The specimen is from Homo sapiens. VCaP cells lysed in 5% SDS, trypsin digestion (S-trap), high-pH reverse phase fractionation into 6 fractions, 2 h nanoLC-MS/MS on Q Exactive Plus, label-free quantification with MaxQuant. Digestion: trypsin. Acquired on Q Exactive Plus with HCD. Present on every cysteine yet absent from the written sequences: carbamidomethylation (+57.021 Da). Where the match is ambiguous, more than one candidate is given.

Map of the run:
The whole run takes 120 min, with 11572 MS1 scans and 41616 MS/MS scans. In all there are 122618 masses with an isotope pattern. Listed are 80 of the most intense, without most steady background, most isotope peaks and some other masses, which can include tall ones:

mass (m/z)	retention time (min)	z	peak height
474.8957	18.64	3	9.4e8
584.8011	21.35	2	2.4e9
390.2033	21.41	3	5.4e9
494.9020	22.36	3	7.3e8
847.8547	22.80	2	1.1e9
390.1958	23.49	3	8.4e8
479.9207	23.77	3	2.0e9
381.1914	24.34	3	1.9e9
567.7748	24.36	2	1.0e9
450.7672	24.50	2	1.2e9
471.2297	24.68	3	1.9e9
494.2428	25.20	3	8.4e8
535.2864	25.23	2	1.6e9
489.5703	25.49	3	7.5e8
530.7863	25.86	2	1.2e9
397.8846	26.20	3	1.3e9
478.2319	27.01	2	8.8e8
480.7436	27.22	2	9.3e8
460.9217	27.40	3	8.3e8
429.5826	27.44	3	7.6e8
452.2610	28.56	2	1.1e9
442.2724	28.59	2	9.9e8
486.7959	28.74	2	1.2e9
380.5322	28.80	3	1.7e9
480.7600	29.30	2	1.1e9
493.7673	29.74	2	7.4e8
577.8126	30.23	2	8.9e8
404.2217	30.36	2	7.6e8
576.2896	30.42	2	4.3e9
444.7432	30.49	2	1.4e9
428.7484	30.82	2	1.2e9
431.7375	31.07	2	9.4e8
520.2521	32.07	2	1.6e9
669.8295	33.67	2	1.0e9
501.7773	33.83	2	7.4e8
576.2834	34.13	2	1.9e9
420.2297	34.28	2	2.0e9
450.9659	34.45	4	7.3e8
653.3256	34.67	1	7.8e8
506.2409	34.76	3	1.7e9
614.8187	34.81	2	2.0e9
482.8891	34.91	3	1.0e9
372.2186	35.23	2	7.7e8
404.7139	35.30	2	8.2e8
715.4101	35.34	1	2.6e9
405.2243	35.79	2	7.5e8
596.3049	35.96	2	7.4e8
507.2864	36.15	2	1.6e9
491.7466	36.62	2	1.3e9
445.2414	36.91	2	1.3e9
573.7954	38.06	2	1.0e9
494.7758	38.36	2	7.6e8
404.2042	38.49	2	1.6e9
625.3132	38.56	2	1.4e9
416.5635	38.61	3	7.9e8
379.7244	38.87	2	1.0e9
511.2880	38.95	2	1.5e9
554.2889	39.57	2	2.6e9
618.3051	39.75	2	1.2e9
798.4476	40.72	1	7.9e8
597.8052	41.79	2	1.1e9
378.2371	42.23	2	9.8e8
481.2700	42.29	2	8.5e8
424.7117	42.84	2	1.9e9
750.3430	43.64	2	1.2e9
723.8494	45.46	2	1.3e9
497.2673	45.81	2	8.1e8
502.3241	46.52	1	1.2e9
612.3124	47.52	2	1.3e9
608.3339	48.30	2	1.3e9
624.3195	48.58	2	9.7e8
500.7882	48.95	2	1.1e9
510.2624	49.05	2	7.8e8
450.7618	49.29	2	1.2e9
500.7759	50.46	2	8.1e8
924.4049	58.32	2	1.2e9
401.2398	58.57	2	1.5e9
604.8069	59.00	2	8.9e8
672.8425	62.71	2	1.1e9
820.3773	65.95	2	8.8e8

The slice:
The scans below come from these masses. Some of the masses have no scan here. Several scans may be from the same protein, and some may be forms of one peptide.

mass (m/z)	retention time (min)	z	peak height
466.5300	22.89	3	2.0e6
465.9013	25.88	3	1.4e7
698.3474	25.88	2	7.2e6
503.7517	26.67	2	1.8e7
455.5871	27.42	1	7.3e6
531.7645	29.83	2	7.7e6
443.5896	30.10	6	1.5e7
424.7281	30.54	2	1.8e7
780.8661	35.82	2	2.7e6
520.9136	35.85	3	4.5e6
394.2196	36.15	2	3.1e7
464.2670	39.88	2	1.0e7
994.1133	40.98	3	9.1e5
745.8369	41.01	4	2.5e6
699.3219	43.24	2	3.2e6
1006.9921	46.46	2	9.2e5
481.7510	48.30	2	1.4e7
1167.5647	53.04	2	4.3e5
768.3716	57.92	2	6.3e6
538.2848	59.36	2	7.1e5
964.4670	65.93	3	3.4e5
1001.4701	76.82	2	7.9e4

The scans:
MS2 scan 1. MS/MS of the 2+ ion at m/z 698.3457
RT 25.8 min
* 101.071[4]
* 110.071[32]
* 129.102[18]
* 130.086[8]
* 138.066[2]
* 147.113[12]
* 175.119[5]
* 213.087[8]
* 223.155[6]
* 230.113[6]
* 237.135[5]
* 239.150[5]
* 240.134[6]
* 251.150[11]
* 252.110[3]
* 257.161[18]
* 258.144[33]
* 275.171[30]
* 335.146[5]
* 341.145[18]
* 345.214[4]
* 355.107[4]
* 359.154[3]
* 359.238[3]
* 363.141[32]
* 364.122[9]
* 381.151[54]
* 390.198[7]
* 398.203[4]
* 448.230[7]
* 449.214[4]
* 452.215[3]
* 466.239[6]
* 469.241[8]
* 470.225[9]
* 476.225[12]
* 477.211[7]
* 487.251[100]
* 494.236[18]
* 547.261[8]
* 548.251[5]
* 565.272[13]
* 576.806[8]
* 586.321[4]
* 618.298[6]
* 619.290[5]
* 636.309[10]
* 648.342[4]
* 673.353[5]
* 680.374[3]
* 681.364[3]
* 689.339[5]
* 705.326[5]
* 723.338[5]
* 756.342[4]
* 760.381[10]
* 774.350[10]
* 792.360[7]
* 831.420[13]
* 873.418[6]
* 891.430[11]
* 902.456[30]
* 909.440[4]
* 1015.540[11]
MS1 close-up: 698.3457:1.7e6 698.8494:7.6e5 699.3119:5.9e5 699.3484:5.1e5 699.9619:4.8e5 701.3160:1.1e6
Explained peaks: 147.113 y1, 275.171 y2, 390.198 y3, 487.251 y4, 586.321 y5, 673.353 y6, 760.381 y7, 831.420 y8, 902.456 y9, 1015.540 y10, 576.806 y11++, 381.151 b3, 494.236 b4, 565.272 b5, 636.309 b6, 723.338 b7, 909.440 b9, 129.102 y1-H2O, 130.086 y1-NH3, 257.161 y2-H2O, 258.144 y2-NH3, 469.241 y4-H2O, 470.225 y4-NH3, 363.141 b3-H2O, 364.122 b3-NH3, 476.225 b4-H2O, 477.211 b4-NH3, 547.261 b5-H2O, 548.251 b5-NH3, 618.298 b6-H2O, 705.326 b7-H2O, 792.360 b8-H2O, 891.430 b9-H2O, 466.239 a4, 689.339 prec-H2O++, 213.087 internal PD, 223.155 internal HL-CO, 230.113 internal AAS, 251.150 internal HL, 252.110 internal NH, 341.145 internal PDQ, 101.071 immonium Q, 110.071 immonium H
Rank 1: ENHLAASSVPDQK (confidence 99%)

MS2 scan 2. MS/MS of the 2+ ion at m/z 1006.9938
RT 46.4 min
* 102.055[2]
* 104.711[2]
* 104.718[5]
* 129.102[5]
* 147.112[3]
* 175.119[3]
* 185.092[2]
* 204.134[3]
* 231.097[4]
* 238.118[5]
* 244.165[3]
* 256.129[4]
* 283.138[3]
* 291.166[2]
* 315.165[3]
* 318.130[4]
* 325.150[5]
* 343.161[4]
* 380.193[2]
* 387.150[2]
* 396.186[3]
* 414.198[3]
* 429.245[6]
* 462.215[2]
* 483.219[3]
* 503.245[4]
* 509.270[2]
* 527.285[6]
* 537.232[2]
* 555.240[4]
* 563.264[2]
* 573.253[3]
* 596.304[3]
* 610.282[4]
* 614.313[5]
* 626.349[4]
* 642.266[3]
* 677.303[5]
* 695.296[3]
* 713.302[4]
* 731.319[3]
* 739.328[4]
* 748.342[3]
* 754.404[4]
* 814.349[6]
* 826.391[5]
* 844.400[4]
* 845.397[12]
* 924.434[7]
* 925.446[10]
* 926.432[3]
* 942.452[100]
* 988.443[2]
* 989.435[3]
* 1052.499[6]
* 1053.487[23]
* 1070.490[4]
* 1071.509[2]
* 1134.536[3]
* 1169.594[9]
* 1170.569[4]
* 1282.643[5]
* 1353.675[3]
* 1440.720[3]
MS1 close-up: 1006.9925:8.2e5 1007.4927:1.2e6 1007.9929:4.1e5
Explained peaks: 147.112 y1, 204.134 y2, 462.215 y4, 563.264 y5, 677.303 y6, 748.342 y7, 845.397 y8, 942.452 y9, 1169.594 y11, 1282.643 y12, 1353.675 y13, 1440.720 y14, 231.097 b2, 318.130 b3, 573.253 b6, 731.319 b8, 844.400 b9, 129.102 y1-H2O, 315.165 y3-H2O, 924.434 y9-H2O, 1052.499 y10-H2O, 1053.487 y10-NH3, 555.240 b6-H2O, 642.266 b7-H2O, 713.302 b8-H2O, 826.391 b9-H2O, 925.446 b10-H2O, 185.092 internal SP, 238.118 internal PSA-H2O, 256.129 internal PSA, 283.138 internal PAN, 343.161 internal SPSA, 380.193 internal PPAN, 414.198 internal PSASA, 610.282 internal PPANTE, 102.055 immonium E
Rank 1: TESPSASALVQPPANTEEGK (confidence 99%)

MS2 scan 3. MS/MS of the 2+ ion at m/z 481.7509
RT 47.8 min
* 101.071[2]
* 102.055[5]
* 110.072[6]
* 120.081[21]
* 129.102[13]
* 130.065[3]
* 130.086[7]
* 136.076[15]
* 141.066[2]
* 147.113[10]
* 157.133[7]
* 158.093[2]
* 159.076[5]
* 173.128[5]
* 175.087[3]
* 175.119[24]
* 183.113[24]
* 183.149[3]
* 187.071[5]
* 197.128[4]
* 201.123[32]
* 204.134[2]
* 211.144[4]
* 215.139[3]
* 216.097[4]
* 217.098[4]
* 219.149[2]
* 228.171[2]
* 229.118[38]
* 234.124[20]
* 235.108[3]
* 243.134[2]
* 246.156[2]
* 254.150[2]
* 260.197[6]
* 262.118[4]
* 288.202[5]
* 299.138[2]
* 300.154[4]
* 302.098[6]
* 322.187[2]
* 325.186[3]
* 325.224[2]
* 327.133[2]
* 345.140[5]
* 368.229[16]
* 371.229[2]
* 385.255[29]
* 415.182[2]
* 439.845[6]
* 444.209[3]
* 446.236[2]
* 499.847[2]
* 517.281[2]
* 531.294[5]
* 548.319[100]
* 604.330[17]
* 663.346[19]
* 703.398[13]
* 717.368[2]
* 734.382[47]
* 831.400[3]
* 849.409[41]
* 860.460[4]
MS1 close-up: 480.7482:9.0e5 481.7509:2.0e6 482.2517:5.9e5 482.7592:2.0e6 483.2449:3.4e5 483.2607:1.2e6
Explained peaks: 175.119 y1, 288.202 y2, 385.255 y3, 548.319 y4, 663.346 y5, 734.382 y6, 849.409 y7, 229.118 b2, 300.154 b3, 415.182 b4, 158.093 y1-NH3, 368.229 y3-NH3, 531.294 y4-NH3, 831.400 y7-H2O, 201.123 a2, 159.076 internal DA-CO, 183.149 internal PL-CO, 187.071 internal DA, 211.144 internal PL, 302.098 internal DAD, 136.076 immonium Y
Rank 1: LDADYPLR (confidence 99%)

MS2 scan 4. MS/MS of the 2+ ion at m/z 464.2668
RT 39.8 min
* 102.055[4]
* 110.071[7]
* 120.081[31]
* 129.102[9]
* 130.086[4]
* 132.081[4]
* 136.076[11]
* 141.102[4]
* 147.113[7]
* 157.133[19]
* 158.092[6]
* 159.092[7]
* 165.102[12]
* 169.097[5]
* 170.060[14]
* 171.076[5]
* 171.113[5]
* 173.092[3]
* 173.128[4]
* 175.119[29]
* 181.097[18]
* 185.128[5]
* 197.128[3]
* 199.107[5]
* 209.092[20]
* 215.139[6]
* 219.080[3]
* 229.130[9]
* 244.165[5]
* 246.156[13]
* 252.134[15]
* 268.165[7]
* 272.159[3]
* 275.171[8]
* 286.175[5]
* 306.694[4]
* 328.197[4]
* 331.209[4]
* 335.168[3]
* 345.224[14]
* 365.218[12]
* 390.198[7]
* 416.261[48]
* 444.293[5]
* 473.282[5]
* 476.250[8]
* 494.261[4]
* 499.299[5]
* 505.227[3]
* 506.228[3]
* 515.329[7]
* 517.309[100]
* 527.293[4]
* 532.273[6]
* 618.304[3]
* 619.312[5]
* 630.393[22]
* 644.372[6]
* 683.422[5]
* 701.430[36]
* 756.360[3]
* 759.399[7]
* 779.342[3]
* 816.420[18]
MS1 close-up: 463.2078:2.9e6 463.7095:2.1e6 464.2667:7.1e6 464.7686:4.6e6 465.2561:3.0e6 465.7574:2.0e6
Explained peaks: 175.119 y1, 246.156 y2, 345.224 y3, 416.261 y4, 517.309 y5, 630.393 y6, 701.430 y7, 158.092 y1-NH3, 229.130 y2-NH3, 328.197 y3-NH3, 499.299 y5-H2O, 306.694 y6-H2O++, 683.422 y7-H2O, 209.092 b2-H2O, 494.261 b5-H2O, 102.055 a1, 199.107 a2, 141.102 internal PA-CO, 157.133 internal AL-CO, 169.097 internal PA, 171.113 internal AV, 173.092 internal TA, 185.128 internal AL, 197.128 internal LT-H2O, 215.139 internal LT, 268.165 internal ALT-H2O, 272.159 internal TAV, 286.175 internal ALT
Rank 1: EPALTAVAR (confidence 99%)

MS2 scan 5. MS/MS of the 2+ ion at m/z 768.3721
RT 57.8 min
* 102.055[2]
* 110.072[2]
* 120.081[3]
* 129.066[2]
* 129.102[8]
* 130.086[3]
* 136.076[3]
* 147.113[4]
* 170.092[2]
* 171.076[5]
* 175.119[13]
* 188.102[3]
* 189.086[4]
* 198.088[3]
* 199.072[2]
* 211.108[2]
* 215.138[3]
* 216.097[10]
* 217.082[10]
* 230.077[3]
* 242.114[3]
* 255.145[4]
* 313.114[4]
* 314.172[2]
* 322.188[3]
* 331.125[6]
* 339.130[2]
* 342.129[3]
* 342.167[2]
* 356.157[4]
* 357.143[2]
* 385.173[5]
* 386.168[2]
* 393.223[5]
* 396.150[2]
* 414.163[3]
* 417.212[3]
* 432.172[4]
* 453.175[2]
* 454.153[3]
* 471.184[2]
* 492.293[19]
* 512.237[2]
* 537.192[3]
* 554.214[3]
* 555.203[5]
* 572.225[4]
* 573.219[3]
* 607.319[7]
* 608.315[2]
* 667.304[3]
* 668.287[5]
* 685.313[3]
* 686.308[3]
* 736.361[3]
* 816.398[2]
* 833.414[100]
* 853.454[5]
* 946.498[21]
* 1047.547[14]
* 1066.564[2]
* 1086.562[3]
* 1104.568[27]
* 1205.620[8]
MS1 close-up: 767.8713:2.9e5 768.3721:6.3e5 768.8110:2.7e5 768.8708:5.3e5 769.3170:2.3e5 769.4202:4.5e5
Explained peaks: 175.119 y1, 322.188 y2, 393.223 y3, 492.293 y4, 607.319 y5, 736.361 y6, 833.414 y7, 417.212 y7++, 946.498 y8, 1047.547 y9, 1104.568 y10, 1205.620 y11, 217.082 b2, 331.125 b3, 432.172 b4, 1086.562 y10-H2O, 199.072 b2-H2O, 313.114 b3-H2O, 414.163 b4-H2O, 471.184 b5-H2O, 572.225 b6-H2O, 573.219 b6-NH3, 685.313 b7-H2O, 189.086 a2, 188.102 internal NT-CO, 198.088 internal NT-H2O, 215.138 internal TL, 216.097 internal NT, 230.077 internal DN, 342.129 internal PED, 512.237 internal PEDVA, 102.055 immonium E, 120.081 immonium F
Rank 1: TDNTGTLPEDVAFR (confidence 99%)

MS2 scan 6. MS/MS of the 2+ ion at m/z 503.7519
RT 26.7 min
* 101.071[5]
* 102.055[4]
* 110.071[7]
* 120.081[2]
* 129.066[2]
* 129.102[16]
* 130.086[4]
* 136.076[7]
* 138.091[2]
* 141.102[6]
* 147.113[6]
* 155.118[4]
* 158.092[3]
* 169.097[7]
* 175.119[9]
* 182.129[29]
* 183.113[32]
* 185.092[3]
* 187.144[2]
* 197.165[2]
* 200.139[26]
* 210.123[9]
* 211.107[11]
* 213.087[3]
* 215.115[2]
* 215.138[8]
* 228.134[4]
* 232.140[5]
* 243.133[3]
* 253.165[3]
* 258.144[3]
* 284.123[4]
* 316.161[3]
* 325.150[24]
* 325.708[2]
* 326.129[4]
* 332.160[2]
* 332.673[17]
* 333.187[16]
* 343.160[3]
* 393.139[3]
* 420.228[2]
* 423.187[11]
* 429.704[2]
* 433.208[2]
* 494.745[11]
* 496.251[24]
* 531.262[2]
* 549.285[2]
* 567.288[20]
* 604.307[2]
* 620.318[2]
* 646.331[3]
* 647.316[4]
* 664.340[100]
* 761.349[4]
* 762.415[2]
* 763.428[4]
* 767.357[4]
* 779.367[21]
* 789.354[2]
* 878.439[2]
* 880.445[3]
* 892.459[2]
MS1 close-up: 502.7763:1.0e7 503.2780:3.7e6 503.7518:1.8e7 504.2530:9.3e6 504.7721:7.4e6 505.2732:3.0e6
Explained peaks: 175.119 y1, 232.140 y2, 333.187 y3, 496.251 y4, 567.288 y5, 664.340 y6, 332.673 y6++, 779.367 y7, 878.439 y8, 228.134 b2, 343.160 b3, 158.092 y1-NH3, 215.115 y2-NH3, 316.161 y3-NH3, 646.331 y6-H2O, 647.316 y6-NH3, 761.349 y7-H2O, 210.123 b2-H2O, 211.107 b2-NH3, 325.150 b3-H2O, 423.187 b4-NH3, 101.071 a1, 200.139 a2, 494.745 prec-H2O++, 141.102 internal PA-CO, 169.097 internal PA, 185.092 internal DP-CO, 213.087 internal DP, 284.123 internal DPA, 332.160 internal PAY, 433.208 internal PAYT, 136.076 immonium Y
Rank 1: QVDPAYTGR (confidence 99%)

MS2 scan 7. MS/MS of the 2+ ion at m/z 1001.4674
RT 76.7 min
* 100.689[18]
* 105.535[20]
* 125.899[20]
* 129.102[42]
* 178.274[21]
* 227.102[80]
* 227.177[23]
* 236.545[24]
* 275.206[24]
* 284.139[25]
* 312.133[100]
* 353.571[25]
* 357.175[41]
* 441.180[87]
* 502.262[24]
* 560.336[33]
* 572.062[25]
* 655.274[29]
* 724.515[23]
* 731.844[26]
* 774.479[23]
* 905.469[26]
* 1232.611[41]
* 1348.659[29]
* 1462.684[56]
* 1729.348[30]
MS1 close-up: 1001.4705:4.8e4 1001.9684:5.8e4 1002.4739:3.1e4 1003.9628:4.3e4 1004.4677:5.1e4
Explained peaks: 275.206 y2, 560.336 y5, 1462.684 y13, 731.844 y13++, 312.133 b2, 441.180 b3, 655.274 b5, 129.102 y1-H2O, 284.139 a2, 227.102 internal PE
Rank 1: [+27.9949]-WPEVDDDSIEDLGEVKK (confidence 30%)

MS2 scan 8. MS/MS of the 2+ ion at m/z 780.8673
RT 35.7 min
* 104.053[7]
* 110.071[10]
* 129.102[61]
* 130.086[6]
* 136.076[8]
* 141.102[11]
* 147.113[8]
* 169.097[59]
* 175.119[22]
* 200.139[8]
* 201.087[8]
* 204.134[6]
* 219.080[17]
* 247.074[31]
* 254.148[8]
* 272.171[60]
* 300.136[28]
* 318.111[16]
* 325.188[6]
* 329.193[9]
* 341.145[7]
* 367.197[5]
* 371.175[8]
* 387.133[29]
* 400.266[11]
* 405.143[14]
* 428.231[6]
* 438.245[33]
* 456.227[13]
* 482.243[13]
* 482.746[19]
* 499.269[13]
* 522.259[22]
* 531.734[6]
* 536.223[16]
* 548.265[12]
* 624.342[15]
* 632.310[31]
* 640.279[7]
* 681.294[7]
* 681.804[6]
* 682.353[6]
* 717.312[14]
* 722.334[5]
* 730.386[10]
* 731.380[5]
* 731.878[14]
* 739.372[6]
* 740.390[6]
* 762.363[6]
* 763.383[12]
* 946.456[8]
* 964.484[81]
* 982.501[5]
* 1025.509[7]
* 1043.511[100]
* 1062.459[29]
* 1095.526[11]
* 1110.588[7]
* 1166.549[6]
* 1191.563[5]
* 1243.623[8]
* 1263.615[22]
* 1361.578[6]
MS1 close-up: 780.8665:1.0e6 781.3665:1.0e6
Explained peaks: 175.119 y1, 400.266 y3, 730.386 y6, 946.456 y8, 1043.511 y9, 522.259 y9++, 1243.623 y11, 247.074 b2, 318.111 b3, 405.143 b4, 1025.509 y9-H2O, 387.133 b4-H2O, 219.080 a2, 341.145 internal NEP, 104.053 immonium M
Rank 1: DMASLPSESNEPKR (confidence 98%)

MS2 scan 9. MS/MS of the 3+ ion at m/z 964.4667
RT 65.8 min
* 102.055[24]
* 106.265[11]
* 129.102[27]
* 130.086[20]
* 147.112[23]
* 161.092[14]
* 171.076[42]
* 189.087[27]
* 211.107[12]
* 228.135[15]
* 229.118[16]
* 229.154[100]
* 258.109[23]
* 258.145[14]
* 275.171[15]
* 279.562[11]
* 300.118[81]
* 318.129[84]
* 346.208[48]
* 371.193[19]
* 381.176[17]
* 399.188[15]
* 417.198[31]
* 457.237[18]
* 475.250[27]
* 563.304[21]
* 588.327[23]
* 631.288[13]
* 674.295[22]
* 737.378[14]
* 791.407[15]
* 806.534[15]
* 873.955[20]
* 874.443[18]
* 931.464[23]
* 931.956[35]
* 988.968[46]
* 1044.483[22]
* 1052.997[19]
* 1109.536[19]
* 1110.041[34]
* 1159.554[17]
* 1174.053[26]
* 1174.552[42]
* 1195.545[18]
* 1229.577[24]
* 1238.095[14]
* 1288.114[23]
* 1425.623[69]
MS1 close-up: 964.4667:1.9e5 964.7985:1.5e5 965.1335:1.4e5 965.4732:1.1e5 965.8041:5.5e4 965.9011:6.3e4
Explained peaks: 147.112 y1, 275.171 y2, 346.208 y3, 475.250 y4, 588.327 y5, 873.955 y15++, 931.464 y16++, 988.968 y17++, 1052.997 y18++, 1109.536 y19++, 1174.053 y20++, 1238.095 y21++, 189.087 b2, 318.129 b3, 417.198 b4, 674.295 b6, 129.102 y1-H2O, 130.086 y1-NH3, 258.145 y2-NH3, 457.237 y4-H2O, 1044.483 y18-NH3++, 1229.577 y21-NH3++, 171.076 b2-H2O, 300.118 b3-H2O, 399.188 b4-H2O, 161.092 a2, 211.107 internal EV-H2O, 228.135 internal VQ, 229.118 internal EV, 258.109 internal QE, 371.193 internal QEL, 102.055 immonium E, 1110.041 y19++ iso1, 1174.552 y20++ iso1
Rank 1: TSEVQELQN[+0.9840]DLDRETSSLQELEAQK (confidence 85%) or TSEVQELQNDLDRETSSLQ[+0.9840]ELEAQK (confidence 10%)
Same sequence; the site is what is uncertain.

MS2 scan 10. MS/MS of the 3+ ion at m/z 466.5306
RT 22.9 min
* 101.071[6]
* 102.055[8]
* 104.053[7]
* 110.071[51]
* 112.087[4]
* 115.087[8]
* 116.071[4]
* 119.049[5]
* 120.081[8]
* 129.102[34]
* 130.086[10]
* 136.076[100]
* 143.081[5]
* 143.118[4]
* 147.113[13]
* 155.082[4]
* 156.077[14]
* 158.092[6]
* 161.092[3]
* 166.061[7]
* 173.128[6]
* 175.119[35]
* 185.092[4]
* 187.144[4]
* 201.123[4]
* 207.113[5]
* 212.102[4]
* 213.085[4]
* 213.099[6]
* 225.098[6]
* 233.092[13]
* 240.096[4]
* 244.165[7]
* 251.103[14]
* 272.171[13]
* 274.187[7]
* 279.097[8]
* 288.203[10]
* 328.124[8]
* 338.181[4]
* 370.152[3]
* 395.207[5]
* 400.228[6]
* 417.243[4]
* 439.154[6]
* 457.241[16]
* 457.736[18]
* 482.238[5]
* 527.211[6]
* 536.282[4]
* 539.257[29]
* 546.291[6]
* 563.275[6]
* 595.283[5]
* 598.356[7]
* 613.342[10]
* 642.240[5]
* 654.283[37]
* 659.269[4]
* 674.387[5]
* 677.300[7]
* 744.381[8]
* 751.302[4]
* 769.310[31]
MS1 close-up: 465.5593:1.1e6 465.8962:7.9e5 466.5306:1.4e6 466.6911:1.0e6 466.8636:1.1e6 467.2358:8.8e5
Explained peaks: 156.077 y1, 213.099 y2, 328.124 y3, 527.211 y5, 642.240 y6, 370.152 y7++, 201.123 b2, 338.181 b3, 659.269 b6, 439.154 y4-NH3, 595.283 b6-CH4SO, 173.128 a2, 101.071 immonium Q, 104.053 immonium M, 110.071 immonium H
Rank 1: LSHSM[+15.9949]SPDAQDGH (confidence 99%)

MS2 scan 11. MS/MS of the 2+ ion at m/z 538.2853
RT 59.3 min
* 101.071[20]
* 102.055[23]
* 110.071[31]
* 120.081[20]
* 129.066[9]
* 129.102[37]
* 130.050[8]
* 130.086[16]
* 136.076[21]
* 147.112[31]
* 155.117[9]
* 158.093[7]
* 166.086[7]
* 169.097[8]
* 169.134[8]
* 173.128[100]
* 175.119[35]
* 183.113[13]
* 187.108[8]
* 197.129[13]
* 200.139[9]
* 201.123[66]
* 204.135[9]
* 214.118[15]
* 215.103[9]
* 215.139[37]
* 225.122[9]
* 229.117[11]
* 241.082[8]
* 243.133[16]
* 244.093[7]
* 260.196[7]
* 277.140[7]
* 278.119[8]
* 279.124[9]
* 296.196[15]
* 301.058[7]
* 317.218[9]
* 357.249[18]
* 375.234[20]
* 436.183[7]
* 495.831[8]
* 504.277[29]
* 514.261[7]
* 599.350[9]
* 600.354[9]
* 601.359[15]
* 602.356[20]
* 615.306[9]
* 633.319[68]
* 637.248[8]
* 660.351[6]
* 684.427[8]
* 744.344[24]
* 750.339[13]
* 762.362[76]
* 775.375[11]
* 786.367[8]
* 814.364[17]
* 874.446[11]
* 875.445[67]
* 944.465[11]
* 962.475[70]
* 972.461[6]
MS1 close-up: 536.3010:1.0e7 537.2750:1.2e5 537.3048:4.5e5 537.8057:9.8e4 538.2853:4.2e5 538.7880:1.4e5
Explained peaks: 175.119 y1, 375.234 y3, 504.277 y4, 633.319 y5, 762.362 y6, 875.445 y7, 962.475 y8, 201.123 b2, 158.093 y1-NH3, 615.306 y5-H2O, 744.344 y6-H2O, 944.465 y8-H2O, 183.113 b2-H2O, 296.196 b3-H2O, 173.128 a2, 215.139 internal LE-CO, 225.122 internal LE-H2O, 243.133 internal LE, 102.055 immonium E
Rank 1: LSLEEELSR (confidence 99%)

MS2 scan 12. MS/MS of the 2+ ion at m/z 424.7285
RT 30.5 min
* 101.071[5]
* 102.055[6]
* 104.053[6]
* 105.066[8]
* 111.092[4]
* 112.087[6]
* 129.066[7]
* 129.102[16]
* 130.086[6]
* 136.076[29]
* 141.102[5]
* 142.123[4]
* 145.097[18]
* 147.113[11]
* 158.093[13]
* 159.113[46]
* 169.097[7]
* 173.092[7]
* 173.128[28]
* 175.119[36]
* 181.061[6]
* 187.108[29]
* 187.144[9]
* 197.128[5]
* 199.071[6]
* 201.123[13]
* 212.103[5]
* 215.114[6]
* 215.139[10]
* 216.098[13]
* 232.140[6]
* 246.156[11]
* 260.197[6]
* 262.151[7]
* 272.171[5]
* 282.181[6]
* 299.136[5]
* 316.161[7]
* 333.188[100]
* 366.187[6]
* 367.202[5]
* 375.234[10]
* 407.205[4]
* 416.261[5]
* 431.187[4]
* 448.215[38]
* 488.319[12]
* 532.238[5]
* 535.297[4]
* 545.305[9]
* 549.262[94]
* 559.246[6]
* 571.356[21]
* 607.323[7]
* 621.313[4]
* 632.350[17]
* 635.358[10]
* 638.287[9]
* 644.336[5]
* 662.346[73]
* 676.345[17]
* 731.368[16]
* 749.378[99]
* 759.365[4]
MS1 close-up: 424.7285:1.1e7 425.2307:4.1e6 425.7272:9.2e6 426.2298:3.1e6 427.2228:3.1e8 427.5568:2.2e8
Explained peaks: 175.119 y1, 232.140 y2, 333.188 y3, 448.215 y4, 549.262 y5, 662.346 y6, 749.378 y7, 187.108 b2, 158.093 y1-NH3, 215.114 y2-NH3, 316.161 y3-NH3, 431.187 y4-NH3, 216.098 y4-NH3++, 532.238 y5-NH3, 644.336 y6-H2O, 731.368 y7-H2O, 366.187 y7-H2O++, 169.097 b2-H2O, 282.181 b3-H2O, 159.113 a2, 173.128 internal SL-CO, 187.144 internal LT-CO, 197.128 internal LT-H2O, 201.123 internal SL, 215.139 internal LT, 112.087 immonium R-NH3
Rank 1: VSLTDTGR (confidence 99%)

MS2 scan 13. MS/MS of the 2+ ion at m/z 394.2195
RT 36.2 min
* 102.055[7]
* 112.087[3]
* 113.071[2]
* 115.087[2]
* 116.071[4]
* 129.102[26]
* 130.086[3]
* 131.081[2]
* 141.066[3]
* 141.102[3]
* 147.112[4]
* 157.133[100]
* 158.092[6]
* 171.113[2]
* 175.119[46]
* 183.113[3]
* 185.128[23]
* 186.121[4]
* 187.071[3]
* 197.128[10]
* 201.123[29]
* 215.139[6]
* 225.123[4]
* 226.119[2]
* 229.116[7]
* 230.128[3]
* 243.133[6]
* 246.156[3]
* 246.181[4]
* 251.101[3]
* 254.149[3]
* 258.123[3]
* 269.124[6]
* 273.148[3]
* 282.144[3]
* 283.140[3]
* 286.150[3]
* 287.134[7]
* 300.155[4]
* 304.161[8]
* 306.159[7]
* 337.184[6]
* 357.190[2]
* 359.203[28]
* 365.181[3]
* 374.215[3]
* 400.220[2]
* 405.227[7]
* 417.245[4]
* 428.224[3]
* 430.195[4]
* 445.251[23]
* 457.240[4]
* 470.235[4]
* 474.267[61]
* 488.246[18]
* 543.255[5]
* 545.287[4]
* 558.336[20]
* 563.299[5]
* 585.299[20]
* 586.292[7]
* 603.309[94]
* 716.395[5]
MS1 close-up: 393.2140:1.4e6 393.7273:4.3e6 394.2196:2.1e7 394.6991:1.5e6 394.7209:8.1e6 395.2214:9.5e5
Explained peaks: 175.119 y1, 304.161 y2, 417.245 y3, 474.267 y4, 603.309 y5, 716.395 y6, 185.128 b2, 158.092 y1-NH3, 286.150 y2-H2O, 287.134 y2-NH3, 400.220 y3-NH3, 457.240 y4-NH3, 585.299 y5-H2O, 157.133 a2, 171.113 internal GL, 187.071 internal EG, 215.139 internal LE-CO, 225.123 internal LE-H2O, 243.133 internal LE, 282.144 internal LEG-H2O, 300.155 internal LEG, 102.055 immonium E, 112.087 immonium R-NH3
Rank 1: ALEGLER (confidence 99%)

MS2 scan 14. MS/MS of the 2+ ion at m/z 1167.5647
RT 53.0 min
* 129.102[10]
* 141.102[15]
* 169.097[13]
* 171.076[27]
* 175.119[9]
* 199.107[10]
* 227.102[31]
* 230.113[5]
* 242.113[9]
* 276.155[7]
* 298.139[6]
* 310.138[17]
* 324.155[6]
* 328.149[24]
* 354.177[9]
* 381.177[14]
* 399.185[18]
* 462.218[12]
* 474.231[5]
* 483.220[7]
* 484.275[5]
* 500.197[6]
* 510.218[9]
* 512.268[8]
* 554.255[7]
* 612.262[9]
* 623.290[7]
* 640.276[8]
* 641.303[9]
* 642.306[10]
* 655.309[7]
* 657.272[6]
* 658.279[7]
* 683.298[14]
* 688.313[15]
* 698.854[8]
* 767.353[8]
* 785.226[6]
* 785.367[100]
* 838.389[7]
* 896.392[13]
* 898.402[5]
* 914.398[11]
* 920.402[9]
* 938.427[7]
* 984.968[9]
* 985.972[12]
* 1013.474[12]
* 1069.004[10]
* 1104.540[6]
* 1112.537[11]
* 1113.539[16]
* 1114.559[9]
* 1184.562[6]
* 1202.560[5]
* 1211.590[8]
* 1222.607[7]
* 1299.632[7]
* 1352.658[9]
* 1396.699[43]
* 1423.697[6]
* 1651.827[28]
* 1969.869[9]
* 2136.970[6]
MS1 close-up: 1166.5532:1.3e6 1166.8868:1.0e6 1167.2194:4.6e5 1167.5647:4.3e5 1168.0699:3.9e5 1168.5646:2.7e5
Explained peaks: 175.119 y1, 1396.699 y13, 698.854 y13++, 1651.827 y16, 169.097 b2, 554.255 b6, 683.298 b7, 938.427 b10, 920.402 b10-H2O, 141.102 a2, 354.177 internal PAGQ, 483.220 internal PAGQE, 612.262 internal PAGQEE
Rank 1: APAGQEEPGTPPSSPLSAEQLDR (confidence 90%)

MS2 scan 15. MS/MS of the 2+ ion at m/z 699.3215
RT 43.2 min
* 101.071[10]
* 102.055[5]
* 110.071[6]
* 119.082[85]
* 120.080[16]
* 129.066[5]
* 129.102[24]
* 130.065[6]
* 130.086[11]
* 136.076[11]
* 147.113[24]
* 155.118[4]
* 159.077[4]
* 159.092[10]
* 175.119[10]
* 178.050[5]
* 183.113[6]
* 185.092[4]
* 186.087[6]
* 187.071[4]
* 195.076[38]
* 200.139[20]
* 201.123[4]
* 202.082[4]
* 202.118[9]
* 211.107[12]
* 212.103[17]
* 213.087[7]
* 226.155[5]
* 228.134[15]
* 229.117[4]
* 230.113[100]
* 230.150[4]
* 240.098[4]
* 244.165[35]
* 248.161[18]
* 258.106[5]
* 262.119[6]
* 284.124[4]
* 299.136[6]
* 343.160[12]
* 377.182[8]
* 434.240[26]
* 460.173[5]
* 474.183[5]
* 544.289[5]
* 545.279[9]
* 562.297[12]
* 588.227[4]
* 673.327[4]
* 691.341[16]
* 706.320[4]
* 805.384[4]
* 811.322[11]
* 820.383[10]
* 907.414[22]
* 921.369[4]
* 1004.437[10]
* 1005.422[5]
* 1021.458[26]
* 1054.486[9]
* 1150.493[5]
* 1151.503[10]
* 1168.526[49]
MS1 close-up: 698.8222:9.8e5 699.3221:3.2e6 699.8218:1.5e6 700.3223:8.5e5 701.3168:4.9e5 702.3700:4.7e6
Explained peaks: 147.113 y1, 248.161 y2, 434.240 y3, 562.297 y4, 691.341 y5, 820.383 y6, 907.414 y7, 1021.458 y8, 1168.526 y9, 230.113 b2, 377.182 b3, 129.102 y1-H2O, 130.086 y1-NH3, 230.150 y2-H2O, 544.289 y4-H2O, 673.327 y5-H2O, 1004.437 y8-NH3, 1151.503 y9-NH3, 212.103 b2-H2O, 213.087 b2-NH3, 202.118 a2, 202.082 internal NS, 240.098 internal EQ-H2O, 258.106 internal EQ, 262.119 internal FN, 474.183 internal SEEQ, 101.071 immonium Q, 102.055 immonium E, 120.080 immonium F, 159.092 immonium W
Rank 1: TQFNSEEQWTK (confidence 99%)

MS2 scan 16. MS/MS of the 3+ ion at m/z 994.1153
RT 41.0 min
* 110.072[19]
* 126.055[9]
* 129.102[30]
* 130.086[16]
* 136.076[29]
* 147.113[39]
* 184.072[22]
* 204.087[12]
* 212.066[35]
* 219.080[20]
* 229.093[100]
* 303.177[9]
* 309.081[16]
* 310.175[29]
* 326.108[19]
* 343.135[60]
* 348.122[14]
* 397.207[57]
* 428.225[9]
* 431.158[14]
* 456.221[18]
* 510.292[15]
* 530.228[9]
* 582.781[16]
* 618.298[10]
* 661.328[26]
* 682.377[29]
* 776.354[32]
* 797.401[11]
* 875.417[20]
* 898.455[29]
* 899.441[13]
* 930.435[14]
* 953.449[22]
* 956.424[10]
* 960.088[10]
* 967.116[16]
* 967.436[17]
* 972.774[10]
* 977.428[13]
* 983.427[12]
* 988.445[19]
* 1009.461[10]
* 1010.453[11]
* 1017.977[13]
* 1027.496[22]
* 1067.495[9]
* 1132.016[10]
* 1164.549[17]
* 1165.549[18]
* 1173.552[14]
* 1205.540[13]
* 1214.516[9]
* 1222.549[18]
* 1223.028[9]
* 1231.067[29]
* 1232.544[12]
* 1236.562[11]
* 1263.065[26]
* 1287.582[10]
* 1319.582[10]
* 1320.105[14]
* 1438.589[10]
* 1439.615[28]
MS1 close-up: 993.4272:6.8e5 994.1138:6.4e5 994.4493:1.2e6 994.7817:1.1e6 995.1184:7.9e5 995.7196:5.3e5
Explained peaks: 147.113 y1, 310.175 y2, 397.207 y3, 510.292 y4, 682.377 y6, 797.401 y7, 898.455 y8, 1027.496 y9, 1164.549 y10, 582.781 y10++, 618.298 y11++, 953.449 y17++, 1017.977 y18++, 1067.495 y19++, 1132.016 y20++, 1205.540 y21++, 1263.065 y22++, 1319.582 y23++, 229.093 b2, 343.135 b3, 456.221 b4, 977.428 b17++, 129.102 y1-H2O, 130.086 y1-NH3, 1010.453 y9-NH3, 1009.461 y18-NH3++, 1173.552 y21-CH4SO++, 212.066 b2-NH3, 326.108 b3-NH3, 1214.516 b10-NH3, 428.225 a4, 972.774 prec-CH4SO+++, 988.445 prec-NH3+++, 110.072 immonium H, 136.076 immonium Y, 1165.549 y10 iso1
Rank 1: NNNIDM[+15.9949]EVERPSNSEAHETDTAISYK (confidence 99%)

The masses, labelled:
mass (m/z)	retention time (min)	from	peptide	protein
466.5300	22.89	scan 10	LSHSM[+15.9949]SPDAQDGH	COBLL1
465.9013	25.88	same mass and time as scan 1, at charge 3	ENHLAASSVPDQK	COBLL1
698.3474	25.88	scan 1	ENHLAASSVPDQK	COBLL1
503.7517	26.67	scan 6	QVDPAYTGR	EPS15L1
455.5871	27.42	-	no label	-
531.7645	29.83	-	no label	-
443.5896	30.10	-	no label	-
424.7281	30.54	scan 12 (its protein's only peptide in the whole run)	VSLTDTGR	AGTRAP (rests on one peptide)
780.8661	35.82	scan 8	DMASLPSESNEPKR	SEC23IP
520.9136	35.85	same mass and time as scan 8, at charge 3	DMASLPSESNEPKR	SEC23IP
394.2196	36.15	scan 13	ALEGLER	NUDT19
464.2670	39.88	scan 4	EPALTAVAR	a variant or close relative of IRF2BP2
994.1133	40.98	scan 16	NNNIDM[+15.9949]EVERPSNSEAHETDTAISYK	COBLL1
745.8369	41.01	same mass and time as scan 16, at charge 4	NNNIDM[+15.9949]EVERPSNSEAHETDTAISYK	COBLL1
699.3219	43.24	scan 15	TQFNSEEQWTK	BECN1
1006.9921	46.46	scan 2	TESPSASALVQPPANTEEGK	COBLL1
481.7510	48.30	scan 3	LDADYPLR	DENR
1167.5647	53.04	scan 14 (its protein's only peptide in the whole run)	APAGQEEPGTPPSSPLSAEQLDR	UNG (rests on one peptide)
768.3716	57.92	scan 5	TDNTGTLPEDVAFR	NUDT19
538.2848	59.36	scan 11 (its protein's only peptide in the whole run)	LSLEEELSR	LRRC45 (rests on one peptide)
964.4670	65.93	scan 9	TSEVQELQN[+0.9840]DLDRETSSLQELEAQK (site uncertain)	EPS15L1
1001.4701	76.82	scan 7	[+27.9949]-WPEVDDDSIEDLGEVKK (only a guess)	DENR, if the peptide is right

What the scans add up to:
- Scans 1, 2, 10 and 16: 4 peptides of Cordon-bleu protein-like 1 (COBLL1, Q53SF7). These scans cover residues 552-590, 1004-1023 and 1116-1128 of its 1128 residues.
- Scans 5 and 13: 2 peptides of Acyl-coenzyme A diphosphatase NUDT19 (NUDT19, A8MXV4). These scans cover residues 112-125 and 284-290 of its 375 residues.
- Scans 6 and 9: 2 peptides of Epidermal growth factor receptor substrate 15-like 1 (EPS15L1, Q9UBC2). These scans cover residues 25-33 and 418-442 of its 864 residues.